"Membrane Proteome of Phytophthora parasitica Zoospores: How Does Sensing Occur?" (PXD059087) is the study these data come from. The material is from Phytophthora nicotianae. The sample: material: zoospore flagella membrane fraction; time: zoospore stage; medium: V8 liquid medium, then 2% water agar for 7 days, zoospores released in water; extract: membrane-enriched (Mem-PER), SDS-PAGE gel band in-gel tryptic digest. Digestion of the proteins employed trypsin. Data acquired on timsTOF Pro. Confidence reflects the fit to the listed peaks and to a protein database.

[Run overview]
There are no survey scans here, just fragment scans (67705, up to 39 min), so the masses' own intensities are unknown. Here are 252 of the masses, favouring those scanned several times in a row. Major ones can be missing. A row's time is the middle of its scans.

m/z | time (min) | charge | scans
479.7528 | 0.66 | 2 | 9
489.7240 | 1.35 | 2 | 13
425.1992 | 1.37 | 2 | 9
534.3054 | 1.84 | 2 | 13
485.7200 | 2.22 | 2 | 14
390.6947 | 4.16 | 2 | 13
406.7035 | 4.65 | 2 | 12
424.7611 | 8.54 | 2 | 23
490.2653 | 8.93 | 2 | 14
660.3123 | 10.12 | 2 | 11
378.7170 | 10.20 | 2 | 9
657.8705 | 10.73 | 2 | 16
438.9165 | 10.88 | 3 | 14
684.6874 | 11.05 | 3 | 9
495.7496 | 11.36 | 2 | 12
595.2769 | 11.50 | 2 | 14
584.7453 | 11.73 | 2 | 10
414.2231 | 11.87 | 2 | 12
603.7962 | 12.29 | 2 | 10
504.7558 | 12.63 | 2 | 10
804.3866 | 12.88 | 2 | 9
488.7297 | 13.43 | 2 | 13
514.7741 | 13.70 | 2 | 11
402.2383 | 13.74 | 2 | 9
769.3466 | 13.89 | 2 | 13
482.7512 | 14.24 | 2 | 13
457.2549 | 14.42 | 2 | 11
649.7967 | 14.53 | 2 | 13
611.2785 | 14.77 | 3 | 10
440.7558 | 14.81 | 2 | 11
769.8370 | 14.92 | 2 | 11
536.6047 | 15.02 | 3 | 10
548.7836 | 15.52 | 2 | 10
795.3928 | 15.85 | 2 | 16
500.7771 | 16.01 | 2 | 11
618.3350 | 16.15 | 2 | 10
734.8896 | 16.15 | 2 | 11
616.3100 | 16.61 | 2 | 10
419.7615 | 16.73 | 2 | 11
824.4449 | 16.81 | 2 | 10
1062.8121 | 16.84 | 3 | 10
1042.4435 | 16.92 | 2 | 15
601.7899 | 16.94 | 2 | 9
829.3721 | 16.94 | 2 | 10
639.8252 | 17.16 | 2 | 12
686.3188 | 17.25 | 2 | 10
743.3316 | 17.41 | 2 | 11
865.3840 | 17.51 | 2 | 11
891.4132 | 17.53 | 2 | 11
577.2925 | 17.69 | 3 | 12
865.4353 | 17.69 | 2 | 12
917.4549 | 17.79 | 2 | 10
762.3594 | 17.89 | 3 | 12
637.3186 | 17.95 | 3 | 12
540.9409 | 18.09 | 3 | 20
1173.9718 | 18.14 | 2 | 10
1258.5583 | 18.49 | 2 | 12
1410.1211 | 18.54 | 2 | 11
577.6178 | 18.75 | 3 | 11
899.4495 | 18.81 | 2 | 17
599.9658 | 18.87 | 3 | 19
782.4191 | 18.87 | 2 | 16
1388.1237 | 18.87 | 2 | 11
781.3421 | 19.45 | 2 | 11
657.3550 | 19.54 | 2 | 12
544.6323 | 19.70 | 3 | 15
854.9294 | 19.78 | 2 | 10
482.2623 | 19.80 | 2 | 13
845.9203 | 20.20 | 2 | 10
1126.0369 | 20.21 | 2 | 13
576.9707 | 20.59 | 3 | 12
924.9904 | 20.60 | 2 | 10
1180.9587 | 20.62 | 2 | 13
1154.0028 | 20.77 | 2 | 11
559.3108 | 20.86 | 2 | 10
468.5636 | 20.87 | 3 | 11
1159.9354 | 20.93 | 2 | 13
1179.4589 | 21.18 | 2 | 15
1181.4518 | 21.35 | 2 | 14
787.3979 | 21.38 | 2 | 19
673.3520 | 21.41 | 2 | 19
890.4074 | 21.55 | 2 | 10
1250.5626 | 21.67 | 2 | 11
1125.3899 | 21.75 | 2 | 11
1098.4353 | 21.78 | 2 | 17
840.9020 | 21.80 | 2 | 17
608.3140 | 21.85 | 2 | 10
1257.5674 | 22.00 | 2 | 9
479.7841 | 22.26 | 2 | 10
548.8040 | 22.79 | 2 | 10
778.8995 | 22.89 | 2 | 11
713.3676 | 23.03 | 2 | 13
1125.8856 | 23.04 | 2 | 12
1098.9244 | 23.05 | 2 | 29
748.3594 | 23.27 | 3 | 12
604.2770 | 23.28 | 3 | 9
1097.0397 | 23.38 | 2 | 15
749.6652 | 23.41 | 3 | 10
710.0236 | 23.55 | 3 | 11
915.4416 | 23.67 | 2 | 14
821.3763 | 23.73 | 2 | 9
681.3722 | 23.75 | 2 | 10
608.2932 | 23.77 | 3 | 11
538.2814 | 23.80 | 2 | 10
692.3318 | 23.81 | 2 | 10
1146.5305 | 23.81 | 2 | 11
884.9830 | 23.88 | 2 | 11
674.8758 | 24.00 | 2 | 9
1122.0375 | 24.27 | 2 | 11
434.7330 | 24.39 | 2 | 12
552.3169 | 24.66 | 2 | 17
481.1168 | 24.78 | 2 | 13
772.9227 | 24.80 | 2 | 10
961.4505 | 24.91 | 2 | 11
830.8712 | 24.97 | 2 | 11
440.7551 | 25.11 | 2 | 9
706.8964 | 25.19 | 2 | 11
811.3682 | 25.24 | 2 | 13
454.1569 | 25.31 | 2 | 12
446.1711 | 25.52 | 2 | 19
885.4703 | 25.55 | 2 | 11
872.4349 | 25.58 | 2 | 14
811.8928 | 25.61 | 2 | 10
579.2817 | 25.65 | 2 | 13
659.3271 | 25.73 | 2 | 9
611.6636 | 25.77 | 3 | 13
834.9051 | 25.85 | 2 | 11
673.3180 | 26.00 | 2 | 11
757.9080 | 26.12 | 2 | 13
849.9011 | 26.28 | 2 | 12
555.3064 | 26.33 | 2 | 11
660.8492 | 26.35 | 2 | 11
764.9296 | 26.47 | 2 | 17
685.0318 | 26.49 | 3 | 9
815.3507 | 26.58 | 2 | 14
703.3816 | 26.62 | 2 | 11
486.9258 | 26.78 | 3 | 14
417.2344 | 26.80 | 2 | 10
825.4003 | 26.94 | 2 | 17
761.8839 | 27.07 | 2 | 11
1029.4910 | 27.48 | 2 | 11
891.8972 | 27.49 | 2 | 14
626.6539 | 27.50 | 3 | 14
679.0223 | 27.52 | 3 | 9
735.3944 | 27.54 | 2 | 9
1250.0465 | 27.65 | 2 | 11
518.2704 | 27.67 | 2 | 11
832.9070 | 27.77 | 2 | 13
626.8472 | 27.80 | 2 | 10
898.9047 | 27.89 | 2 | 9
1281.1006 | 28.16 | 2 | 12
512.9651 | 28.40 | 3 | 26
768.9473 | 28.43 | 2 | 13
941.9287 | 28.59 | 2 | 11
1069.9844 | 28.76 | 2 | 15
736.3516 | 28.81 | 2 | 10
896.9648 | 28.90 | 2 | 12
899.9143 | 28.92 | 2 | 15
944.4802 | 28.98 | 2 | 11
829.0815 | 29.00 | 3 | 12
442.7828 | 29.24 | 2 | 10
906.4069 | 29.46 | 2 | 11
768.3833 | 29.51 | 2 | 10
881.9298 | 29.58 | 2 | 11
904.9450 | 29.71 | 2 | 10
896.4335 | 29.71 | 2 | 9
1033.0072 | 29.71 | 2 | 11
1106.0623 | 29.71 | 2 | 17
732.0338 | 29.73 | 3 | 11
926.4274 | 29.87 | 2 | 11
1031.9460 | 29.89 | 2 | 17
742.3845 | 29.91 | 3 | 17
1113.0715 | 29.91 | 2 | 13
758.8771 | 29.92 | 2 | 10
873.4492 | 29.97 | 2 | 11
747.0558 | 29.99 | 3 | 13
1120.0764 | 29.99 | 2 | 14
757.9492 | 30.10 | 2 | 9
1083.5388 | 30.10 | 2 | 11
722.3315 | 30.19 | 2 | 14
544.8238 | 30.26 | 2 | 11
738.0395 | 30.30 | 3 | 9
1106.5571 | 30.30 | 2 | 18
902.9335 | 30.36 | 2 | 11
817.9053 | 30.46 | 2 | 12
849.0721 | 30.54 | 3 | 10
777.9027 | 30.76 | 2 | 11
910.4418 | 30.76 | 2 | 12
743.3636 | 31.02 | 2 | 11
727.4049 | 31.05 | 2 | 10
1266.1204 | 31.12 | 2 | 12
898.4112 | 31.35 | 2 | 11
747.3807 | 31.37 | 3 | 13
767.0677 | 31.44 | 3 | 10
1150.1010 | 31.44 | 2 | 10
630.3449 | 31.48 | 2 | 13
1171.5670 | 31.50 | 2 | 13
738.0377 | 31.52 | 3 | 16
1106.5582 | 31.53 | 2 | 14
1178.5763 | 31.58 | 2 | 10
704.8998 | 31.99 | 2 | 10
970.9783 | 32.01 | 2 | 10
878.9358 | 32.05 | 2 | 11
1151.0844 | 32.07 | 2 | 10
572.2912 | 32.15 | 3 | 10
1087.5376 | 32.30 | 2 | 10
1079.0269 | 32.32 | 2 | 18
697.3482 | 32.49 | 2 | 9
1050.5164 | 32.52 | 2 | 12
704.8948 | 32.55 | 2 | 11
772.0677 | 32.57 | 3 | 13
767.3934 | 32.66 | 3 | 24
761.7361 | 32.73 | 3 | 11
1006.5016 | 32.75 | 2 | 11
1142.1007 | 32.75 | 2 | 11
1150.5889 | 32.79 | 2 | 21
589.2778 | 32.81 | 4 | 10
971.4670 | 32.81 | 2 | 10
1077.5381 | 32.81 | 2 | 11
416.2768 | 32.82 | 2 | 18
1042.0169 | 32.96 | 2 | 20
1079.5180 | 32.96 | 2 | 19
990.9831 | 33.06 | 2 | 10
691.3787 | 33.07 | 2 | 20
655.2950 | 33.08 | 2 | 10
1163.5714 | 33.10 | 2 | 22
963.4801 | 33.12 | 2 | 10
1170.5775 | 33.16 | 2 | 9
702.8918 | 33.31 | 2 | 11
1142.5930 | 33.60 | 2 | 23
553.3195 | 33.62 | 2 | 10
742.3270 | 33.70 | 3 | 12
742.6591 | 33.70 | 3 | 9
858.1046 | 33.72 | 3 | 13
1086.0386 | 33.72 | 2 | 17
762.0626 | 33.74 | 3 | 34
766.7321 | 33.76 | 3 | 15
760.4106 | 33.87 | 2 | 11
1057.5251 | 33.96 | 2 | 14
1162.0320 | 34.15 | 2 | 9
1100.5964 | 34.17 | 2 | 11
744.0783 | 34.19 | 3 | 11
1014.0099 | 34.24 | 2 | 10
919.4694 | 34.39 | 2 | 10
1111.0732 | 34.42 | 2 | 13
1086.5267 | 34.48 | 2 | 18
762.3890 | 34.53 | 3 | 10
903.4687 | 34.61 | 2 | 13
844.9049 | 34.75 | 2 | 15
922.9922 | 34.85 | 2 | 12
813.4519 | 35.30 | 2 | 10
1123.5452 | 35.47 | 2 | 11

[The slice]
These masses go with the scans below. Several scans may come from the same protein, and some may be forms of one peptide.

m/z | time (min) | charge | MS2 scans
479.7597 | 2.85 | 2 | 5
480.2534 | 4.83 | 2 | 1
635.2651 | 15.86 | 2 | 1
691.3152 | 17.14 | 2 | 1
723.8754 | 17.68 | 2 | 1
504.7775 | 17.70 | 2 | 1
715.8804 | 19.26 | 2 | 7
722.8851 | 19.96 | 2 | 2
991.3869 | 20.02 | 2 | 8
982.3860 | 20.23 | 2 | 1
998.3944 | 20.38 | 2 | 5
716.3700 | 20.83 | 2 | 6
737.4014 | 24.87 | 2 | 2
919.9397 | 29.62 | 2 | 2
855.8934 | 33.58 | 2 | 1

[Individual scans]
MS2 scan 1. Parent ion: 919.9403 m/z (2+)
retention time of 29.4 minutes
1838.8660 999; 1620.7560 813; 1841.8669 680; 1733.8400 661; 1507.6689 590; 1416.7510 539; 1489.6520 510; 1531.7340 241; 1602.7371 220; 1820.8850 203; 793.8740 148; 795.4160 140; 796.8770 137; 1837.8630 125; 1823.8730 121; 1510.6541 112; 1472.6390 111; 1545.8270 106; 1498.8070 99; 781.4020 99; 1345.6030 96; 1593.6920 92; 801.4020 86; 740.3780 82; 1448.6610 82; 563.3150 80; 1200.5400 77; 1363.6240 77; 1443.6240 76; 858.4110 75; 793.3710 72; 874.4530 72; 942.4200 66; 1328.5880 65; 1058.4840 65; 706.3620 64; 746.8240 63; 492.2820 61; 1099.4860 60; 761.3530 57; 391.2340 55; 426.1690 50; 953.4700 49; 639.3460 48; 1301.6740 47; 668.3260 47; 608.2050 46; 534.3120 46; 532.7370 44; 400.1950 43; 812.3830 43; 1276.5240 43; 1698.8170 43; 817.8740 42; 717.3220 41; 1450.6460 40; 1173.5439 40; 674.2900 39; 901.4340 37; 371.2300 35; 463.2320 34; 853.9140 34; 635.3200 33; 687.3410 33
Candidates:
1. KYVTASMC(+57.02)GTTYSGLLS - 0.99
Source protein: Cortactin-binding protein 2 (AM588_10001853, A0A0W8CQL9)
Identified fragments:
1838.8660 999 ?; 1620.7560 813 b15; 1841.8669 680 ?; 1733.8400 661 b16; 1507.6689 590 b14; 1416.7510 539 ?; 1489.6520 510 b14-H2O; 1531.7340 241 ?; 1602.7371 220 b15-H2O; 1820.8850 203 ?; 793.8740 148 ?; 795.4160 140 ?; 796.8770 137 ?; 1837.8630 125 ?; 1823.8730 121 ?; 1510.6541 112 ?; 1472.6390 111 ?; 1545.8270 106 ?; 1498.8070 99 ?; 781.4020 99 b7; 1345.6030 96 b12-H2O; 1593.6920 92 ?; 801.4020 86 ?; 740.3780 82 y7; 1448.6610 82 y14; 563.3150 80 b5; 1200.5400 77 b11; 1363.6240 77 b12; 1443.6240 76 ?; 858.4110 75 b16-H2O++; 793.3710 72 ?; 874.4530 72 ?; 942.4200 66 ?; 1328.5880 65 ?; 1058.4840 65 y10; 706.3620 64 ?; 746.8240 63 ?; 492.2820 61 b4; 1099.4860 60 b10; 761.3530 57 ?; 391.2340 55 b3; 426.1690 50 ?; 953.4700 49 ?; 639.3460 48 y6; 1301.6740 47 ?; 668.3260 47 ?; 608.2050 46 ?; 534.3120 46 ?; 532.7370 44 ?; 400.1950 43 ?; 812.3830 43 ?; 1276.5240 43 ?; 1698.8170 43 ?; 817.8740 42 ?; 717.3220 41 b13-NH3++; 1450.6460 40 b13; 1173.5439 40 ?; 674.2900 39 ?; 901.4340 37 ?; 371.2300 35 y4-H2O; 463.2320 34 ?; 853.9140 34 ?; 635.3200 33 ?; 687.3410 33 ?

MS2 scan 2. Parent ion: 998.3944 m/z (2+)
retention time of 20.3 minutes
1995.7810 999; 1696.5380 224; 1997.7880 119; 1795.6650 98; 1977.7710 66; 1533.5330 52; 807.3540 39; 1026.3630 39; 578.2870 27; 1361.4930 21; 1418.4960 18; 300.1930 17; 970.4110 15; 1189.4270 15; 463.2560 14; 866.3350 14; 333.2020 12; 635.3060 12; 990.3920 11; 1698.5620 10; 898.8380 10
Candidates: no confident match

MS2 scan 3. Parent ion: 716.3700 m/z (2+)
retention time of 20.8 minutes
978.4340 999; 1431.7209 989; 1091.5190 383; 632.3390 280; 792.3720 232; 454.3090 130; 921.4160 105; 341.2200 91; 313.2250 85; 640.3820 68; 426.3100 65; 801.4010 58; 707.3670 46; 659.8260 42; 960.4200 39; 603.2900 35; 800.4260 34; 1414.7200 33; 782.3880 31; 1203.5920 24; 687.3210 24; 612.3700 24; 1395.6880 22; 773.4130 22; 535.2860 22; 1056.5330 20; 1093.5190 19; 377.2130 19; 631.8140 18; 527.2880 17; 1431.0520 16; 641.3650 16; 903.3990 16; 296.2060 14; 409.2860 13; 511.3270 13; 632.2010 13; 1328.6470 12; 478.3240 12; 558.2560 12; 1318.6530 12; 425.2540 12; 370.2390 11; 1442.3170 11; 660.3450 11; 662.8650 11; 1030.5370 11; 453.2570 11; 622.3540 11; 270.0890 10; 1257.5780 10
Candidates:
1. LGGLIGQ(+0.98)C(+57.02)PGTTTR - 0.99
Source protein: Cortactin-binding protein 2 (AM588_10001853, A0A0W8CQL9)
Identified fragments:
978.4340 999 y9; 1431.7209 989 ?; 1091.5190 383 y10; 632.3390 280 y6; 792.3720 232 y7; 454.3090 130 b5; 921.4160 105 y8; 341.2200 91 b4; 313.2250 85 a4; 640.3820 68 ?; 426.3100 65 a5; 801.4010 58 ?; 707.3670 46 precursor-H2O++; 659.8260 42 y13++; 960.4200 39 y9-H2O; 603.2900 35 ?; 800.4260 34 ?; 1414.7200 33 ?; 782.3880 31 b8-H2O; 1203.5920 24 ?; 687.3210 24 ?; 612.3700 24 ?; 1395.6880 22 ?; 773.4130 22 ?; 535.2860 22 y5; 1056.5330 20 ?; 1093.5190 19 ?; 377.2130 19 y3; 631.8140 18 ?; 527.2880 17 ?; 1431.0520 16 ?; 641.3650 16 ?; 903.3990 16 y8-H2O; 296.2060 14 ?; 409.2860 13 ?; 511.3270 13 b6; 632.2010 13 ?; 1328.6470 12 ?; 478.3240 12 ?; 558.2560 12 ?; 1318.6530 12 y13; 425.2540 12 ?; 370.2390 11 ?; 1442.3170 11 ?; 660.3450 11 ?; 662.8650 11 ?; 1030.5370 11 ?; 453.2570 11 ?; 622.3540 11 b7-H2O; 270.0890 10 ?; 1257.5780 10 ?

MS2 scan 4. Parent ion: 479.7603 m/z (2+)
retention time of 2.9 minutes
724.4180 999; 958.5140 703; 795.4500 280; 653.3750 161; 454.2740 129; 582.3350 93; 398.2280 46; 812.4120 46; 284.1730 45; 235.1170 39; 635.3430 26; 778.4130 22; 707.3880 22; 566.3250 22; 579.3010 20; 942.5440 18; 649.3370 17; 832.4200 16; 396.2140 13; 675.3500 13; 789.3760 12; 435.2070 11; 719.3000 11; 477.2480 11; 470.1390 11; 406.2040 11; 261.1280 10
Candidates:
1. YAAAQAVHK - 0.99
Source protein: Cortactin-binding protein 2 (AM588_10001853, A0A0W8CQL9)
Identified fragments:
724.4180 999 y7; 958.5140 703 precursor; 795.4500 280 y8; 653.3750 161 y6; 454.2740 129 y4; 582.3350 93 y5; 398.2280 46 y8++; 812.4120 46 b8; 284.1730 45 y2; 235.1170 39 ?; 635.3430 26 ?; 778.4130 22 y8-NH3; 707.3880 22 y7-NH3; 566.3250 22 ?; 579.3010 20 ?; 942.5440 18 ?; 649.3370 17 ?; 832.4200 16 ?; 396.2140 13 ?; 675.3500 13 b7; 789.3760 12 ?; 435.2070 11 ?; 719.3000 11 ?; 477.2480 11 ?; 470.1390 11 ?; 406.2040 11 ?; 261.1280 10 ?

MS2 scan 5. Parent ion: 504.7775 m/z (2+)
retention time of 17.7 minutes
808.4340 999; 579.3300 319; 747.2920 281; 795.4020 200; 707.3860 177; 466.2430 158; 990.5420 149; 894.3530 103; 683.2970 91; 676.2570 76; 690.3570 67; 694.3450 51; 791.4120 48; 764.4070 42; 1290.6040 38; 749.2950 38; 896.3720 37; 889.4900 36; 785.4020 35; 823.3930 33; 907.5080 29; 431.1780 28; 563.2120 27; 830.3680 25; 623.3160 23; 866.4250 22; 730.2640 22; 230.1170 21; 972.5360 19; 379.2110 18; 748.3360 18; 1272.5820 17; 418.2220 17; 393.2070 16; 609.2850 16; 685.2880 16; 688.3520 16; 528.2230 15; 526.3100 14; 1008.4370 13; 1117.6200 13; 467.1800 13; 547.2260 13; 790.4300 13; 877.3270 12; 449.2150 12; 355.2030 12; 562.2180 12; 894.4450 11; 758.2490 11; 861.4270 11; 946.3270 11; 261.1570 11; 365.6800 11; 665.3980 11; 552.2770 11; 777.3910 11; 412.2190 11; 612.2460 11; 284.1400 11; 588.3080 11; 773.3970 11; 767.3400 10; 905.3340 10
Candidates:
1. TVTQLSGFR - 0.99
Source protein: Uncharacterized protein (L917_13163, W2KTM8)
Identified fragments:
808.4340 999 y7; 579.3300 319 y5; 747.2920 281 ?; 795.4020 200 ?; 707.3860 177 y6; 466.2430 158 y4; 990.5420 149 ?; 894.3530 103 ?; 683.2970 91 ?; 676.2570 76 ?; 690.3570 67 y6-NH3; 694.3450 51 ?; 791.4120 48 y7-NH3; 764.4070 42 ?; 1290.6040 38 ?; 749.2950 38 ?; 896.3720 37 ?; 889.4900 36 y8-H2O; 785.4020 35 ?; 823.3930 33 ?; 907.5080 29 y8; 431.1780 28 ?; 563.2120 27 ?; 830.3680 25 ?; 623.3160 23 ?; 866.4250 22 ?; 730.2640 22 ?; 230.1170 21 internal TQ; 972.5360 19 ?; 379.2110 18 y3; 748.3360 18 ?; 1272.5820 17 ?; 418.2220 17 ?; 393.2070 16 ?; 609.2850 16 ?; 685.2880 16 ?; 688.3520 16 ?; 528.2230 15 ?; 526.3100 14 ?; 1008.4370 13 ?; 1117.6200 13 ?; 467.1800 13 ?; 547.2260 13 ?; 790.4300 13 y7-H2O; 877.3270 12 ?; 449.2150 12 y4-NH3; 355.2030 12 ?; 562.2180 12 ?; 894.4450 11 ?; 758.2490 11 ?; 861.4270 11 ?; 946.3270 11 ?; 261.1570 11 ?; 365.6800 11 ?; 665.3980 11 ?; 552.2770 11 ?; 777.3910 11 ?; 412.2190 11 b4-H2O; 612.2460 11 ?; 284.1400 11 ?; 588.3080 11 ?; 773.3970 11 ?; 767.3400 10 ?; 905.3340 10 ?

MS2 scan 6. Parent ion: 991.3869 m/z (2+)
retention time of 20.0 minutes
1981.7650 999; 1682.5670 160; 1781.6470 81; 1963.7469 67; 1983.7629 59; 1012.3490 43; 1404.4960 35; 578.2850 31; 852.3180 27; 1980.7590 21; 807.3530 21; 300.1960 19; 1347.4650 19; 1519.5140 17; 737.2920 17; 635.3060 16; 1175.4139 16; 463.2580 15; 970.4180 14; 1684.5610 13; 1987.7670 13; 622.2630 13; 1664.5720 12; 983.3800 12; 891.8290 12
Candidates:
1. SLVYDGGDYC(+57.02)DDEC(+57.02)SAR - 0.99
Source protein: Cortactin-binding protein 2 (AM588_10001853, A0A0W8CQL9)
Identified fragments:
1981.7650 999 precursor; 1682.5670 160 y14; 1781.6470 81 y15; 1963.7469 67 ?; 1983.7629 59 ?; 1012.3490 43 y8; 1404.4960 35 y12; 578.2850 31 b5; 852.3180 27 y7; 1980.7590 21 ?; 807.3530 21 b8; 300.1960 19 b3; 1347.4650 19 y11; 1519.5140 17 y13; 737.2920 17 y6; 635.3060 16 b6; 1175.4139 16 y9; 463.2580 15 b4; 970.4180 14 b9; 1684.5610 13 ?; 1987.7670 13 ?; 622.2630 13 y5; 1664.5720 12 y14-H2O; 983.3800 12 ?; 891.8290 12 ?

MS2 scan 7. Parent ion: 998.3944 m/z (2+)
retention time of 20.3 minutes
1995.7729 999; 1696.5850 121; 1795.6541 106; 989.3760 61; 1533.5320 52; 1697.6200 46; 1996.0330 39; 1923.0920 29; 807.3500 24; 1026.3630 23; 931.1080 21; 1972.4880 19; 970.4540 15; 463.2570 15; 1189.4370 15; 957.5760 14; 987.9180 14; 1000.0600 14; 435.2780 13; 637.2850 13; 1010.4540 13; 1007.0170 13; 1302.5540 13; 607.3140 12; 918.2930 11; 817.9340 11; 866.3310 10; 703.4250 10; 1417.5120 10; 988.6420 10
Candidates:
1. SLVYDGGDYC(+57.02)DDEC(+71.04)SAR - 0.35
Source protein: Cortactin-binding protein 2 (AM588_10001853, A0A0W8CQL9), if the peptide is right
Identified fragments:
1995.7729 999 precursor; 1696.5850 121 y14; 1795.6541 106 y15; 989.3760 61 precursor-H2O++; 1533.5320 52 y13; 1697.6200 46 ?; 1996.0330 39 ?; 1923.0920 29 ?; 807.3500 24 b8; 1026.3630 23 y8; 931.1080 21 ?; 1972.4880 19 ?; 970.4540 15 ?; 463.2570 15 b4; 1189.4370 15 y9; 957.5760 14 ?; 987.9180 14 ?; 1000.0600 14 ?; 435.2780 13 ?; 637.2850 13 ?; 1010.4540 13 ?; 1007.0170 13 ?; 1302.5540 13 ?; 607.3140 12 ?; 918.2930 11 ?; 817.9340 11 ?; 866.3310 10 y7; 703.4250 10 ?; 1417.5120 10 ?; 988.6420 10 ?

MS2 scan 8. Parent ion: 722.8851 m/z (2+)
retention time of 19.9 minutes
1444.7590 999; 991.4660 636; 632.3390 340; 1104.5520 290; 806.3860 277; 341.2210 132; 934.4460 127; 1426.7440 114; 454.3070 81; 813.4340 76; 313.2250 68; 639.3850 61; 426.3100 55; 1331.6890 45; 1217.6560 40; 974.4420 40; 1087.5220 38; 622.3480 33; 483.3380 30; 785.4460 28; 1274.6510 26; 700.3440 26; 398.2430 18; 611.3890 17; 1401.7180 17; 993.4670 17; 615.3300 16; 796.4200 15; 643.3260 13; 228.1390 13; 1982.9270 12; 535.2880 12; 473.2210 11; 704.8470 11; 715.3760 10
Relative to scan 3, the neutral mass is about 13.03 Da heavier. The peaks in common include that scan's b4, b5, y5 and y6. Shifted by that mass: scan 3's y8 to 934.45, y9 to 991.47, y10 to 1104.55, y13 to 1331.69.
Candidates:
1. LGGLIGQC(+71.04)PGTTTR - 0.90
Source protein: Cortactin-binding protein 2 (AM588_10001853, A0A0W8CQL9)
Identified fragments:
1444.7590 999 precursor; 991.4660 636 y9; 632.3390 340 y6; 1104.5520 290 y10; 806.3860 277 y7; 341.2210 132 b4; 934.4460 127 y8; 1426.7440 114 ?; 454.3070 81 b5; 813.4340 76 b8; 313.2250 68 a4; 639.3850 61 b7; 426.3100 55 a5; 1331.6890 45 y13; 1217.6560 40 ?; 974.4420 40 y9-NH3; 1087.5220 38 y10-NH3; 622.3480 33 ?; 483.3380 30 ?; 785.4460 28 ?; 1274.6510 26 y12; 700.3440 26 ?; 398.2430 18 ?; 611.3890 17 a7; 1401.7180 17 ?; 993.4670 17 ?; 615.3300 16 ?; 796.4200 15 ?; 643.3260 13 ?; 228.1390 13 ?; 1982.9270 12 ?; 535.2880 12 y5; 473.2210 11 internal IGQC(+71.04); 704.8470 11 ?; 715.3760 10 ?

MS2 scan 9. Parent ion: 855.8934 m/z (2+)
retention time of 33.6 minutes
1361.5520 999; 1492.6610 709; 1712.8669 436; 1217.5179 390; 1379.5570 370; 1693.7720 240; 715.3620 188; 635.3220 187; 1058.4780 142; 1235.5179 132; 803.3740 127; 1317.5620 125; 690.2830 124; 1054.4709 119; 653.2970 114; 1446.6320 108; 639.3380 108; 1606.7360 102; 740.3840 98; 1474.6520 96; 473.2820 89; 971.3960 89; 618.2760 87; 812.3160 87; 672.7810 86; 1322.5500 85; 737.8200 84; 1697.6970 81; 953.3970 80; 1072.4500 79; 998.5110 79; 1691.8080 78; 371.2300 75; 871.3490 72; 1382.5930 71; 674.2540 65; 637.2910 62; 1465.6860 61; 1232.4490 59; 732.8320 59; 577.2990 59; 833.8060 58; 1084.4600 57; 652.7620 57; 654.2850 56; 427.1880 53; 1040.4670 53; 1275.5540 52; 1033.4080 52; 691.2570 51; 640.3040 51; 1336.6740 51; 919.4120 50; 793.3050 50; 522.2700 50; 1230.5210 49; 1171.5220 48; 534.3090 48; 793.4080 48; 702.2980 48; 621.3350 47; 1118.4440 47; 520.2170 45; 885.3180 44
Against scan 1, the neutral mass is about 128.09 Da lighter. Shared peaks include that scan's y6, y7 and y10. Moved by the same mass: that scan's b7 to 653.30 (b6 here), b10 to 971.40 (b9 here), b11 to 1072.45 (b10 here), b12 to 1235.52 (b11 here), b13 to 1322.55 (b12 here).
Candidates:
1. YVTASMC(+57.02)GTTYSGLLS - 0.90
Source protein: Cortactin-binding protein 2 (AM588_10001853, A0A0W8CQL9)
Identified fragments:
1361.5520 999 b13-H2O; 1492.6610 709 b14; 1712.8669 436 ?; 1217.5179 390 b11-H2O; 1379.5570 370 b13; 1693.7720 240 ?; 715.3620 188 ?; 635.3220 187 ?; 1058.4780 142 y10; 1235.5179 132 b11; 803.3740 127 ?; 1317.5620 125 ?; 690.2830 124 ?; 1054.4709 119 ?; 653.2970 114 b6; 1446.6320 108 ?; 639.3380 108 y6; 1606.7360 102 ?; 740.3840 98 y7; 1474.6520 96 b14-H2O; 473.2820 89 ?; 971.3960 89 b9; 618.2760 87 ?; 812.3160 87 ?; 672.7810 86 ?; 1322.5500 85 b12; 737.8200 84 ?; 1697.6970 81 ?; 953.3970 80 b9-H2O; 1072.4500 79 b10; 998.5110 79 ?; 1691.8080 78 ?; 371.2300 75 y4-H2O; 871.3490 72 ?; 1382.5930 71 ?; 674.2540 65 ?; 637.2910 62 ?; 1465.6860 61 ?; 1232.4490 59 ?; 732.8320 59 ?; 577.2990 59 ?; 833.8060 58 ?; 1084.4600 57 ?; 652.7620 57 ?; 654.2850 56 ?; 427.1880 53 ?; 1040.4670 53 y10-H2O; 1275.5540 52 ?; 1033.4080 52 ?; 691.2570 51 ?; 640.3040 51 ?; 1336.6740 51 ?; 919.4120 50 ?; 793.3050 50 ?; 522.2700 50 ?; 1230.5210 49 ?; 1171.5220 48 y11-H2O; 534.3090 48 ?; 793.4080 48 ?; 702.2980 48 ?; 621.3350 47 y6-H2O; 1118.4440 47 ?; 520.2170 45 ?; 885.3180 44 ?

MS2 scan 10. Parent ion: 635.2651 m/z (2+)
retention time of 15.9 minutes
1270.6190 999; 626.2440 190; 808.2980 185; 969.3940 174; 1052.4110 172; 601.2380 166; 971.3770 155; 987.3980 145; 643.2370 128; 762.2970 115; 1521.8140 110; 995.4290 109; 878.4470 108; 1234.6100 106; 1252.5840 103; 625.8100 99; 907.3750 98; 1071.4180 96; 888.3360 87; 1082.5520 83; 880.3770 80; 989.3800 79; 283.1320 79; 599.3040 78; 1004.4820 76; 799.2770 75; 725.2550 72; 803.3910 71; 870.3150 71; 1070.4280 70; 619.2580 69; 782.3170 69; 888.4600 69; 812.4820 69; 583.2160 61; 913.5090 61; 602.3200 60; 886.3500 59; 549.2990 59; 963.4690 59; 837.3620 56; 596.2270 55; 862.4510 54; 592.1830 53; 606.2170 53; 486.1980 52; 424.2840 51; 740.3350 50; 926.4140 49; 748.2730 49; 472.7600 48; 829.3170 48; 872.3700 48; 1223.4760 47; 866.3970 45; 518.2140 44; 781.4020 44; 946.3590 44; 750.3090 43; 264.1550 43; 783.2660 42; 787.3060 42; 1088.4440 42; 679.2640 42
Candidates:
1. YVTASM(+15.99)C(+57.02)GTTY - 0.99
Source protein: Cortactin-binding protein 2 (AM588_10001853, A0A0W8CQL9)
Identified fragments:
1270.6190 999 ?; 626.2440 190 ?; 808.2980 185 ?; 969.3940 174 b9-H2O; 1052.4110 172 ?; 601.2380 166 y5; 971.3770 155 ?; 987.3980 145 b9; 643.2370 128 ?; 762.2970 115 ?; 1521.8140 110 ?; 995.4290 109 ?; 878.4470 108 ?; 1234.6100 106 ?; 1252.5840 103 ?; 625.8100 99 ?; 907.3750 98 ?; 1071.4180 96 ?; 888.3360 87 y8-H2O; 1082.5520 83 ?; 880.3770 80 ?; 989.3800 79 y9-H2O; 283.1320 79 y2; 599.3040 78 ?; 1004.4820 76 ?; 799.2770 75 ?; 725.2550 72 ?; 803.3910 71 ?; 870.3150 71 ?; 1070.4280 70 b10-H2O; 619.2580 69 ?; 782.3170 69 ?; 888.4600 69 ?; 812.4820 69 ?; 583.2160 61 y5-H2O; 913.5090 61 ?; 602.3200 60 ?; 886.3500 59 b8; 549.2990 59 ?; 963.4690 59 ?; 837.3620 56 ?; 596.2270 55 ?; 862.4510 54 ?; 592.1830 53 ?; 606.2170 53 ?; 486.1980 52 ?; 424.2840 51 ?; 740.3350 50 ?; 926.4140 49 ?; 748.2730 49 y6; 472.7600 48 ?; 829.3170 48 b7; 872.3700 48 ?; 1223.4760 47 ?; 866.3970 45 ?; 518.2140 44 ?; 781.4020 44 ?; 946.3590 44 ?; 750.3090 43 ?; 264.1550 43 ?; 783.2660 42 ?; 787.3060 42 ?; 1088.4440 42 b10; 679.2640 42 ?

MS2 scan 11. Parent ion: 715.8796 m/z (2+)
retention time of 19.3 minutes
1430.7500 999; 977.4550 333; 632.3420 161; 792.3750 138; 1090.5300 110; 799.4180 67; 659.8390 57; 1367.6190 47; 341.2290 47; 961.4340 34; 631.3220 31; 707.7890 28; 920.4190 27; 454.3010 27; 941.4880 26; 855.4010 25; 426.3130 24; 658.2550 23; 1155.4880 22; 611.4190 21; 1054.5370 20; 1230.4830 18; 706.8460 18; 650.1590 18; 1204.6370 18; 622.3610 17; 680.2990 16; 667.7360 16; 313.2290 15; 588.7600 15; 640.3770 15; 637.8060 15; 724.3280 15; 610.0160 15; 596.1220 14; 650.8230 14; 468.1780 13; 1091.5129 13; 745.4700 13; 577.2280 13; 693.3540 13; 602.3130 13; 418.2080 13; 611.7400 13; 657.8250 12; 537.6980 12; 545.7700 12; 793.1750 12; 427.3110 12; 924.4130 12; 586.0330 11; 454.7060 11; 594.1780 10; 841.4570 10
Compared with scan 3, this peptide measures about 0.98 Da lighter. Shared peaks include that scan's b5, y6 and y7. Moved by the same mass: scan 3's y8 to 920.42, y9 to 977.46, y10 to 1090.53.
Candidates:
1. LGGLIGQC(+57.02)PGTTTR - 0.99
Source protein: Cortactin-binding protein 2 (AM588_10001853, A0A0W8CQL9)
Identified fragments:
1430.7500 999 precursor; 977.4550 333 y9; 632.3420 161 y6; 792.3750 138 y7; 1090.5300 110 y10; 799.4180 67 b8; 659.8390 57 ?; 1367.6190 47 ?; 341.2290 47 ?; 961.4340 34 ?; 631.3220 31 ?; 707.7890 28 ?; 920.4190 27 y8; 454.3010 27 b5; 941.4880 26 ?; 855.4010 25 ?; 426.3130 24 ?; 658.2550 23 ?; 1155.4880 22 ?; 611.4190 21 ?; 1054.5370 20 b11; 1230.4830 18 ?; 706.8460 18 ?; 650.1590 18 ?; 1204.6370 18 ?; 622.3610 17 b7-NH3; 680.2990 16 ?; 667.7360 16 ?; 313.2290 15 ?; 588.7600 15 ?; 640.3770 15 ?; 637.8060 15 ?; 724.3280 15 ?; 610.0160 15 ?; 596.1220 14 ?; 650.8230 14 y13-NH3++; 468.1780 13 ?; 1091.5129 13 ?; 745.4700 13 ?; 577.2280 13 ?; 693.3540 13 ?; 602.3130 13 y11++; 418.2080 13 ?; 611.7400 13 ?; 657.8250 12 ?; 537.6980 12 ?; 545.7700 12 y10++; 793.1750 12 ?; 427.3110 12 ?; 924.4130 12 ?; 586.0330 11 ?; 454.7060 11 ?; 594.1780 10 ?; 841.4570 10 ?

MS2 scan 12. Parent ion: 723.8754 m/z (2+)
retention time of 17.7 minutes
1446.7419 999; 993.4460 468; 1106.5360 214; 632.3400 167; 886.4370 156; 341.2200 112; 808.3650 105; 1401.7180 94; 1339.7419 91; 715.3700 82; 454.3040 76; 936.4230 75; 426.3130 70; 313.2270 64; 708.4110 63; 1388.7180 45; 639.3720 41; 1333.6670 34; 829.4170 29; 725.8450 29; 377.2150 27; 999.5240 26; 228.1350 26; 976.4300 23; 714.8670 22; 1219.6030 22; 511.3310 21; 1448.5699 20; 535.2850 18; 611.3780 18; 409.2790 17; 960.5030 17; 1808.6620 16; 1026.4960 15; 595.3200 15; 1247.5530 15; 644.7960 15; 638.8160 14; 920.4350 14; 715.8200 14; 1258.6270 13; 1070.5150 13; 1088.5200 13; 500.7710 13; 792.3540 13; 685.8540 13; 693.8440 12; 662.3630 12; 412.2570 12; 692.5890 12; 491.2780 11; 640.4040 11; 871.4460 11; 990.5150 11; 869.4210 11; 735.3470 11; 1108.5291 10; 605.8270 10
Against scan 11, the neutral mass is about 15.99 Da heavier. The peaks in common include scan 11's b5. Moved by the same mass: scan 11's y7 to 808.37, y8 to 936.42, y9 to 993.45, y10 to 1106.54.
Candidates:
1. LGGLIGQC(+57.02)P(+15.99)GTTTR - 0.70
Source protein: Cortactin-binding protein 2 (AM588_10001853, A0A0W8CQL9), if the peptide is right
Identified fragments:
1446.7419 999 precursor; 993.4460 468 y9; 1106.5360 214 y10; 632.3400 167 ?; 886.4370 156 ?; 341.2200 112 b4; 808.3650 105 y7; 1401.7180 94 ?; 1339.7419 91 ?; 715.3700 82 ?; 454.3040 76 b5; 936.4230 75 y8; 426.3130 70 ?; 313.2270 64 a4; 708.4110 63 ?; 1388.7180 45 ?; 639.3720 41 ?; 1333.6670 34 y13; 829.4170 29 ?; 725.8450 29 ?; 377.2150 27 y3; 999.5240 26 ?; 228.1350 26 b3; 976.4300 23 ?; 714.8670 22 precursor-H2O++; 1219.6030 22 y11; 511.3310 21 b6; 1448.5699 20 ?; 535.2850 18 y5; 611.3780 18 ?; 409.2790 17 ?; 960.5030 17 ?; 1808.6620 16 ?; 1026.4960 15 ?; 595.3200 15 ?; 1247.5530 15 ?; 644.7960 15 ?; 638.8160 14 y12++; 920.4350 14 ?; 715.8200 14 ?; 1258.6270 13 y12-H2O; 1070.5150 13 ?; 1088.5200 13 y10-H2O; 500.7710 13 ?; 792.3540 13 ?; 685.8540 13 ?; 693.8440 12 ?; 662.3630 12 ?; 412.2570 12 internal LIGQ; 692.5890 12 ?; 491.2780 11 ?; 640.4040 11 ?; 871.4460 11 ?; 990.5150 11 ?; 869.4210 11 ?; 735.3470 11 ?; 1108.5291 10 ?; 605.8270 10 ?

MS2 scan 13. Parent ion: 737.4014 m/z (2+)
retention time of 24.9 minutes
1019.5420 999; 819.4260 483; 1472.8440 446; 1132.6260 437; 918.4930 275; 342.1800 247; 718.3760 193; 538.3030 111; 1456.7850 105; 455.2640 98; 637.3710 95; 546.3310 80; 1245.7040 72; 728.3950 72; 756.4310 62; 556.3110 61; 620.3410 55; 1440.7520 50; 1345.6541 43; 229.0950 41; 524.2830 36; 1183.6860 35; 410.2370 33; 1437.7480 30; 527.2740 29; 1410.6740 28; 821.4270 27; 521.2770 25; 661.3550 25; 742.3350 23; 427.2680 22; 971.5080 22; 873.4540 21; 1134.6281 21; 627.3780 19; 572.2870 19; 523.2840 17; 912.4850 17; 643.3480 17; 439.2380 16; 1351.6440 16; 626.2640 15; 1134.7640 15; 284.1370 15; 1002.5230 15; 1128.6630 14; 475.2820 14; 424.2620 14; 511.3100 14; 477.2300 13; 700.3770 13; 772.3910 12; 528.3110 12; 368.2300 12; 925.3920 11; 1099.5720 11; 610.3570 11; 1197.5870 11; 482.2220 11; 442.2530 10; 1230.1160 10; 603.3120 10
Candidates:
1. NNLITVTGDASQIK - 0.99
Source protein: Uncharacterized protein (L917_13163, W2KTM8)
Identified fragments:
1019.5420 999 y10; 819.4260 483 y8; 1472.8440 446 ?; 1132.6260 437 y11; 918.4930 275 y9; 342.1800 247 b3; 718.3760 193 y7; 538.3030 111 b5-H2O; 1456.7850 105 ?; 455.2640 98 b4; 637.3710 95 b6-H2O; 546.3310 80 y5; 1245.7040 72 y12; 728.3950 72 precursor-H2O++; 756.4310 62 b7; 556.3110 61 b5; 620.3410 55 ?; 1440.7520 50 ?; 1345.6541 43 ?; 229.0950 41 b2; 524.2830 36 ?; 1183.6860 35 ?; 410.2370 33 ?; 1437.7480 30 ?; 527.2740 29 ?; 1410.6740 28 ?; 821.4270 27 ?; 521.2770 25 ?; 661.3550 25 y6; 742.3350 23 ?; 427.2680 22 a4; 971.5080 22 ?; 873.4540 21 ?; 1134.6281 21 ?; 627.3780 19 ?; 572.2870 19 ?; 523.2840 17 ?; 912.4850 17 ?; 643.3480 17 y6-H2O; 439.2380 16 ?; 1351.6440 16 ?; 626.2640 15 ?; 1134.7640 15 ?; 284.1370 15 ?; 1002.5230 15 y10-NH3; 1128.6630 14 ?; 475.2820 14 ?; 424.2620 14 ?; 511.3100 14 ?; 477.2300 13 ?; 700.3770 13 ?; 772.3910 12 ?; 528.3110 12 y5-H2O; 368.2300 12 ?; 925.3920 11 ?; 1099.5720 11 ?; 610.3570 11 ?; 1197.5870 11 b12-NH3; 482.2220 11 ?; 442.2530 10 ?; 1230.1160 10 ?; 603.3120 10 ?

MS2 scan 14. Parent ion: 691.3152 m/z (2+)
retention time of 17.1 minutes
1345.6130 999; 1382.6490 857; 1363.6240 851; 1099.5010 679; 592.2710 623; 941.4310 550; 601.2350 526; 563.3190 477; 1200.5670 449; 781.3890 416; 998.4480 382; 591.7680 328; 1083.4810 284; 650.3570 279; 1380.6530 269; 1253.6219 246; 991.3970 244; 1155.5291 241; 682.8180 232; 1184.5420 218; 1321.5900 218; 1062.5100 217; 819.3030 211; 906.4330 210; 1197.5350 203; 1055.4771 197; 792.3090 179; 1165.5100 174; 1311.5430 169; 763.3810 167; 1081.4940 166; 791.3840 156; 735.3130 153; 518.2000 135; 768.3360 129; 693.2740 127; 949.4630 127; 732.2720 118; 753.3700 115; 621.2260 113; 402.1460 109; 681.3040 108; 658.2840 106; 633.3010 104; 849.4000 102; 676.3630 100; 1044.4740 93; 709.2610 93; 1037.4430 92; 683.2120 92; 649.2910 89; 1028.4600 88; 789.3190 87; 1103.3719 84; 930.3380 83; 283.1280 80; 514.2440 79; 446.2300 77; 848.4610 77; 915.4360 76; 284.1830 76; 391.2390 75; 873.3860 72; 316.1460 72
Against scan 1, the neutral mass is about 457.25 Da lighter. Recurring here: that scan's b3, b5, b7, b10 and b11. Shifted by that mass: that scan's y7 to 283.13 (y2 here), y10 to 601.24 (y5 here), y14 to 991.40 (y9 here).
Candidates:
1. KYVTASMC(+57.02)GTTY - 0.99
Source protein: Cortactin-binding protein 2 (AM588_10001853, A0A0W8CQL9)
Identified fragments:
1345.6130 999 ?; 1382.6490 857 ?; 1363.6240 851 ?; 1099.5010 679 b10; 592.2710 623 b11-NH3++; 941.4310 550 b8; 601.2350 526 y5; 563.3190 477 b5; 1200.5670 449 b11; 781.3890 416 b7; 998.4480 382 b9; 591.7680 328 b11-H2O++; 1083.4810 284 ?; 650.3570 279 b6; 1380.6530 269 ?; 1253.6219 246 ?; 991.3970 244 y9; 1155.5291 241 ?; 682.8180 232 ?; 1184.5420 218 ?; 1321.5900 218 ?; 1062.5100 217 ?; 819.3030 211 y7; 906.4330 210 ?; 1197.5350 203 ?; 1055.4771 197 ?; 792.3090 179 ?; 1165.5100 174 ?; 1311.5430 169 ?; 763.3810 167 b7-H2O; 1081.4940 166 b10-H2O; 791.3840 156 ?; 735.3130 153 ?; 518.2000 135 ?; 768.3360 129 ?; 693.2740 127 ?; 949.4630 127 ?; 732.2720 118 y6; 753.3700 115 ?; 621.2260 113 ?; 402.1460 109 ?; 681.3040 108 ?; 658.2840 106 ?; 633.3010 104 ?; 849.4000 102 ?; 676.3630 100 ?; 1044.4740 93 ?; 709.2610 93 ?; 1037.4430 92 ?; 683.2120 92 ?; 649.2910 89 ?; 1028.4600 88 ?; 789.3190 87 ?; 1103.3719 84 ?; 930.3380 83 ?; 283.1280 80 y2; 514.2440 79 ?; 446.2300 77 ?; 848.4610 77 ?; 915.4360 76 ?; 284.1830 76 ?; 391.2390 75 b3; 873.3860 72 ?; 316.1460 72 ?

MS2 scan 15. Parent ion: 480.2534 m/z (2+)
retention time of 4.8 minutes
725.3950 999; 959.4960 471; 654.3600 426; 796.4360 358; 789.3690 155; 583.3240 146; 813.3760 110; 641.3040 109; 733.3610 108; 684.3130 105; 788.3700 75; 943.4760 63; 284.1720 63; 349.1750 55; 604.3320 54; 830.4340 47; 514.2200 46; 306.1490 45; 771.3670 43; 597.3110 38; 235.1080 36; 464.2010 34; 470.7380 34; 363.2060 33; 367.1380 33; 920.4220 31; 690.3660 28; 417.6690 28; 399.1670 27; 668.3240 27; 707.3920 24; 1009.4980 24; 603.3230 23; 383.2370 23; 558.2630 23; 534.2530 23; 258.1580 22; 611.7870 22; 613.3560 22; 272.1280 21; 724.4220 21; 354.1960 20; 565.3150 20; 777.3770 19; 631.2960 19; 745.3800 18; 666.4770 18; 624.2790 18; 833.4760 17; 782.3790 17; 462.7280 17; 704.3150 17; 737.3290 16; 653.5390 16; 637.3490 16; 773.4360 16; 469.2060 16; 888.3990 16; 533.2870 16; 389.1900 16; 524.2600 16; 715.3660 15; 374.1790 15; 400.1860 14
Relative to scan 4, this peptide measures about 0.99 Da heavier. Recurring here: scan 4's y2. Moved by the same mass: scan 4's y5 to 583.32, y6 to 654.36, y7 to 725.40, y8 to 796.44.
Candidates:
1. YAAAQ(+0.98)AVHK - 0.98
Source protein: Cortactin-binding protein 2 (AM588_10001853, A0A0W8CQL9)
Identified fragments:
725.3950 999 y7; 959.4960 471 precursor; 654.3600 426 y6; 796.4360 358 y8; 789.3690 155 ?; 583.3240 146 y5; 813.3760 110 b8; 641.3040 109 ?; 733.3610 108 ?; 684.3130 105 ?; 788.3700 75 ?; 943.4760 63 ?; 284.1720 63 y2; 349.1750 55 ?; 604.3320 54 ?; 830.4340 47 ?; 514.2200 46 ?; 306.1490 45 b3; 771.3670 43 ?; 597.3110 38 ?; 235.1080 36 b2; 464.2010 34 ?; 470.7380 34 ?; 363.2060 33 y7++; 367.1380 33 ?; 920.4220 31 ?; 690.3660 28 ?; 417.6690 28 ?; 399.1670 27 ?; 668.3240 27 ?; 707.3920 24 ?; 1009.4980 24 ?; 603.3230 23 ?; 383.2370 23 y3; 558.2630 23 ?; 534.2530 23 ?; 258.1580 22 ?; 611.7870 22 ?; 613.3560 22 ?; 272.1280 21 ?; 724.4220 21 ?; 354.1960 20 ?; 565.3150 20 ?; 777.3770 19 ?; 631.2960 19 ?; 745.3800 18 ?; 666.4770 18 ?; 624.2790 18 ?; 833.4760 17 ?; 782.3790 17 ?; 462.7280 17 ?; 704.3150 17 ?; 737.3290 16 ?; 653.5390 16 ?; 637.3490 16 ?; 773.4360 16 ?; 469.2060 16 ?; 888.3990 16 ?; 533.2870 16 ?; 389.1900 16 ?; 524.2600 16 ?; 715.3660 15 ?; 374.1790 15 ?; 400.1860 14 ?

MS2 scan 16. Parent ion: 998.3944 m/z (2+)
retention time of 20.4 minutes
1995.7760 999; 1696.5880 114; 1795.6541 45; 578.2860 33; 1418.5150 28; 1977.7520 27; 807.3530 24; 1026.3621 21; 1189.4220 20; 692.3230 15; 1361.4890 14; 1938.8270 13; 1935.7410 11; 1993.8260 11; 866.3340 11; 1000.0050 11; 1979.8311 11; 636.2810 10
Relative to scan 6, this peptide measures about 14.02 Da heavier. Shared peaks include scan 6's b5 and b8. Moved by the same mass: scan 6's y5 to 636.28, y7 to 866.33, y8 to 1026.36, y9 to 1189.42, y11 to 1361.49.
Candidates:
1. SLVYDGGDYC(+57.02)DDE(+14.02)C(+57.02)SAR - 0.75
2. SLVYDGGDYC(+57.02)DDEC(+57.02)SAR(+14.02) - 0.10
Localization is not certain.
Source protein: Cortactin-binding protein 2 (AM588_10001853, A0A0W8CQL9)
Identified fragments, assuming the first:
1995.7760 999 precursor; 1696.5880 114 y14; 1795.6541 45 y15; 578.2860 33 b5; 1418.5150 28 y12; 1977.7520 27 ?; 807.3530 24 b8; 1026.3621 21 y8; 1189.4220 20 y9; 692.3230 15 b7; 1361.4890 14 y11; 1938.8270 13 ?; 1935.7410 11 ?; 1993.8260 11 ?; 866.3340 11 y7; 1000.0050 11 ?; 1979.8311 11 ?; 636.2810 10 y5

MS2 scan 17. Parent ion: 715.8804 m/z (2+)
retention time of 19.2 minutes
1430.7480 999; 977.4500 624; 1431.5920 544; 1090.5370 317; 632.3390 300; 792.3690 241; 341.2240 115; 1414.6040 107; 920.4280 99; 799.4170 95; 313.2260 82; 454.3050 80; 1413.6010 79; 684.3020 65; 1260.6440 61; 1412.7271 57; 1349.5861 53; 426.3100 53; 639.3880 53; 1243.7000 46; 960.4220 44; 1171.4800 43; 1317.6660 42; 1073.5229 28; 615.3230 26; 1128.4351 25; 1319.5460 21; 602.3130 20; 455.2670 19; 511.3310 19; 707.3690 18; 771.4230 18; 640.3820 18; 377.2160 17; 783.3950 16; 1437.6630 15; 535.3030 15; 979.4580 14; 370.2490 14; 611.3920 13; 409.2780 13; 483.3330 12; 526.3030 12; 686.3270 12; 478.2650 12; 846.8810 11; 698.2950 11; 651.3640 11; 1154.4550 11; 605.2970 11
Same precursor as scan 11 and at about the same time. Shared peaks include that scan's b5, b8, y6, y7, y8, y9, y10 and y11++.
Candidates:
1. LGGLIGQC(+57.02)PGTTTR - 0.99
Source protein: Cortactin-binding protein 2 (AM588_10001853, A0A0W8CQL9)
Identified fragments:
1430.7480 999 precursor; 977.4500 624 y9; 1431.5920 544 ?; 1090.5370 317 y10; 632.3390 300 y6; 792.3690 241 y7; 341.2240 115 b4; 1414.6040 107 ?; 920.4280 99 y8; 799.4170 95 b8; 313.2260 82 a4; 454.3050 80 b5; 1413.6010 79 ?; 684.3020 65 ?; 1260.6440 61 y12; 1412.7271 57 ?; 1349.5861 53 ?; 426.3100 53 a5; 639.3880 53 b7; 1243.7000 46 ?; 960.4220 44 y9-NH3; 1171.4800 43 ?; 1317.6660 42 y13; 1073.5229 28 ?; 615.3230 26 ?; 1128.4351 25 ?; 1319.5460 21 ?; 602.3130 20 y11++; 455.2670 19 ?; 511.3310 19 b6; 707.3690 18 precursor-NH3++; 771.4230 18 a8; 640.3820 18 ?; 377.2160 17 y3; 783.3950 16 ?; 1437.6630 15 ?; 535.3030 15 ?; 979.4580 14 ?; 370.2490 14 ?; 611.3920 13 a7; 409.2780 13 ?; 483.3330 12 a6; 526.3030 12 ?; 686.3270 12 ?; 478.2650 12 y4; 846.8810 11 ?; 698.2950 11 ?; 651.3640 11 ?; 1154.4550 11 ?; 605.2970 11 ?

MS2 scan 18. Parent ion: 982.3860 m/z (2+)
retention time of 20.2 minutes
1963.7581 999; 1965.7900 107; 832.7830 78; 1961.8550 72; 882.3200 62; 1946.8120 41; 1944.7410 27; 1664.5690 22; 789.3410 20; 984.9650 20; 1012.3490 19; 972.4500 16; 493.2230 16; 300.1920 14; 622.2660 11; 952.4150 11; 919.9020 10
Candidates:
1. SLVYD(-18.01)GGDYC(+57.02)DDEC(+57.02)SAR - 0.20
2. SLVYDGGD(-18.01)YC(+57.02)DDEC(+57.02)SAR - 0.20
Localization is not certain.
Source protein: Cortactin-binding protein 2 (AM588_10001853, A0A0W8CQL9), if the peptide is right
Identified fragments, assuming the first:
1963.7581 999 precursor; 1965.7900 107 ?; 832.7830 78 y14++; 1961.8550 72 ?; 882.3200 62 y15++; 1946.8120 41 ?; 1944.7410 27 ?; 1664.5690 22 y14; 789.3410 20 b8; 984.9650 20 ?; 1012.3490 19 y8; 972.4500 16 ?; 493.2230 16 y4; 300.1920 14 b3; 622.2660 11 y5; 952.4150 11 b9; 919.9020 10 ?

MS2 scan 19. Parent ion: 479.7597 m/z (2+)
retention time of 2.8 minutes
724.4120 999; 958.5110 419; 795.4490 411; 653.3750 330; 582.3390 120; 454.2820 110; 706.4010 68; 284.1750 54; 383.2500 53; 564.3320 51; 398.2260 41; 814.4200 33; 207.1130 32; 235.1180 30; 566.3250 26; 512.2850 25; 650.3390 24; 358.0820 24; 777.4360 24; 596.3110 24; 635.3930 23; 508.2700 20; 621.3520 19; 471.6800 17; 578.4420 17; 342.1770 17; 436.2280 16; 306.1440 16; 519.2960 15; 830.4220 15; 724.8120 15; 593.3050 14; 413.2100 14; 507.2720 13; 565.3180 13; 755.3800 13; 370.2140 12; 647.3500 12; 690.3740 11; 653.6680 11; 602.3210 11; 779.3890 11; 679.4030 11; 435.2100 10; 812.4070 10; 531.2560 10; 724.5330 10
The same precursor as scan 4 and at about the same time. Shared peaks include scan 4's b8, y2, y4, y5, y6, y7, y8 and y8++.
Candidates:
1. YAAAQAVHK - 0.99
Source protein: Cortactin-binding protein 2 (AM588_10001853, A0A0W8CQL9)
Identified fragments:
724.4120 999 y7; 958.5110 419 precursor; 795.4490 411 y8; 653.3750 330 y6; 582.3390 120 y5; 454.2820 110 y4; 706.4010 68 ?; 284.1750 54 y2; 383.2500 53 ?; 564.3320 51 ?; 398.2260 41 y8++; 814.4200 33 ?; 207.1130 32 a2; 235.1180 30 ?; 566.3250 26 ?; 512.2850 25 ?; 650.3390 24 ?; 358.0820 24 ?; 777.4360 24 ?; 596.3110 24 ?; 635.3930 23 ?; 508.2700 20 ?; 621.3520 19 ?; 471.6800 17 ?; 578.4420 17 ?; 342.1770 17 internal AAAQ; 436.2280 16 internal QAVH; 306.1440 16 b3; 519.2960 15 ?; 830.4220 15 ?; 724.8120 15 ?; 593.3050 14 ?; 413.2100 14 ?; 507.2720 13 ?; 565.3180 13 y5-NH3; 755.3800 13 ?; 370.2140 12 ?; 647.3500 12 ?; 690.3740 11 ?; 653.6680 11 ?; 602.3210 11 ?; 779.3890 11 ?; 679.4030 11 ?; 435.2100 10 ?; 812.4070 10 b8; 531.2560 10 ?; 724.5330 10 ?

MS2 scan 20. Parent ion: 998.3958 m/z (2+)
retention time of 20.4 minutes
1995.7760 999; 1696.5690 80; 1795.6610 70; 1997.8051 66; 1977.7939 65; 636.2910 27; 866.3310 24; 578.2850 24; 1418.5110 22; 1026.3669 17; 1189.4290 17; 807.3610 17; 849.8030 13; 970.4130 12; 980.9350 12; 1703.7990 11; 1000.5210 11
Candidates:
1. SLVYDGGDYC(+57.02)DDE(+14.02)C(+57.02)SAR - 0.30
Source protein: Cortactin-binding protein 2 (AM588_10001853, A0A0W8CQL9), if the peptide is right
Identified fragments:
1995.7760 999 precursor; 1696.5690 80 y14; 1795.6610 70 y15; 1997.8051 66 ?; 1977.7939 65 ?; 636.2910 27 ?; 866.3310 24 y7; 578.2850 24 b5; 1418.5110 22 y12; 1026.3669 17 y8; 1189.4290 17 y9; 807.3610 17 b8; 849.8030 13 ?; 970.4130 12 b9; 980.9350 12 ?; 1703.7990 11 ?; 1000.5210 11 ?

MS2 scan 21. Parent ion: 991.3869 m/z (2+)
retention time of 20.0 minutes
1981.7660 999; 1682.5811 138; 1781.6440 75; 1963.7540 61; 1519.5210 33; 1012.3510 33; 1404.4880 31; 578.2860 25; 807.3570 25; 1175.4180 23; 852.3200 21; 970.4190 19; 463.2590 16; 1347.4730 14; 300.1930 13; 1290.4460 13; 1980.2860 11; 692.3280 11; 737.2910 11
The same precursor as scan 6 and at about the same time. Shared peaks include scan 6's y7, y8, y9, y11, y12, y13, y14 and y15.
Candidates:
1. SLVYDGGDYC(+57.02)DDEC(+57.02)SAR - 0.99
Source protein: Cortactin-binding protein 2 (AM588_10001853, A0A0W8CQL9)
Identified fragments:
1981.7660 999 precursor; 1682.5811 138 y14; 1781.6440 75 y15; 1963.7540 61 ?; 1519.5210 33 y13; 1012.3510 33 y8; 1404.4880 31 y12; 578.2860 25 b5; 807.3570 25 b8; 1175.4180 23 y9; 852.3200 21 y7; 970.4190 19 b9; 463.2590 16 b4; 1347.4730 14 y11; 300.1930 13 b3; 1290.4460 13 y10; 1980.2860 11 ?; 692.3280 11 b7; 737.2910 11 y6

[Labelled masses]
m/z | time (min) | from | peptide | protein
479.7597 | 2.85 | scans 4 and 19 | YAAAQAVHK | Cortactin-binding protein 2 (A0A0W8CQL9)
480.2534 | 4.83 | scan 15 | YAAAQ(+0.98)AVHK | Cortactin-binding protein 2 (A0A0W8CQL9)
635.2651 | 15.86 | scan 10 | YVTASM(+15.99)C(+57.02)GTTY | Cortactin-binding protein 2 (A0A0W8CQL9)
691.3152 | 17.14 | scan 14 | KYVTASMC(+57.02)GTTY | Cortactin-binding protein 2 (A0A0W8CQL9)
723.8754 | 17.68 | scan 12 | LGGLIGQC(+57.02)P(+15.99)GTTTR (uncertain) | Cortactin-binding protein 2 (A0A0W8CQL9), if the peptide is right
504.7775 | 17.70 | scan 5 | TVTQLSGFR | Uncharacterized protein (W2KTM8)
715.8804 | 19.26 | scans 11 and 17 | LGGLIGQC(+57.02)PGTTTR | Cortactin-binding protein 2 (A0A0W8CQL9)
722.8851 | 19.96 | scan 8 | LGGLIGQC(+71.04)PGTTTR | Cortactin-binding protein 2 (A0A0W8CQL9)
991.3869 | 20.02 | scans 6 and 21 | SLVYDGGDYC(+57.02)DDEC(+57.02)SAR | Cortactin-binding protein 2 (A0A0W8CQL9)
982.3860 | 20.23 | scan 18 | SLVYD(-18.01)GGDYC(+57.02)DDEC(+57.02)SAR (only a guess) | Cortactin-binding protein 2 (A0A0W8CQL9), if the peptide is right
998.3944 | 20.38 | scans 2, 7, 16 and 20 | SLVYDGGDYC(+57.02)DDE(+14.02)C(+57.02)SAR (site uncertain) | Cortactin-binding protein 2 (A0A0W8CQL9)
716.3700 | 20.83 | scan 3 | LGGLIGQ(+0.98)C(+57.02)PGTTTR | Cortactin-binding protein 2 (A0A0W8CQL9)
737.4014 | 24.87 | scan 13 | NNLITVTGDASQIK | Uncharacterized protein (W2KTM8)
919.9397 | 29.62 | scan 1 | KYVTASMC(+57.02)GTTYSGLLS | Cortactin-binding protein 2 (A0A0W8CQL9)
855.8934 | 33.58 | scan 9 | YVTASMC(+57.02)GTTYSGLLS | Cortactin-binding protein 2 (A0A0W8CQL9)

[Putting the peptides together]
- Scans 1, 3, 4, 6, 8, 9, 10, 11, 14, 15, 16, 17, 19 and 21: 7 peptides of Cortactin-binding protein 2 (AM588_10001853, A0A0W8CQL9). These scans cover residues 698-711 and 713-755 of its 782 residues. Scans 7, 12, 18 and 20 may belong here too.
- Scans 5 and 13: 2 peptides of Uncharacterized protein (L917_13163, W2KTM8). These scans cover residues 174-196 of its 260 residues.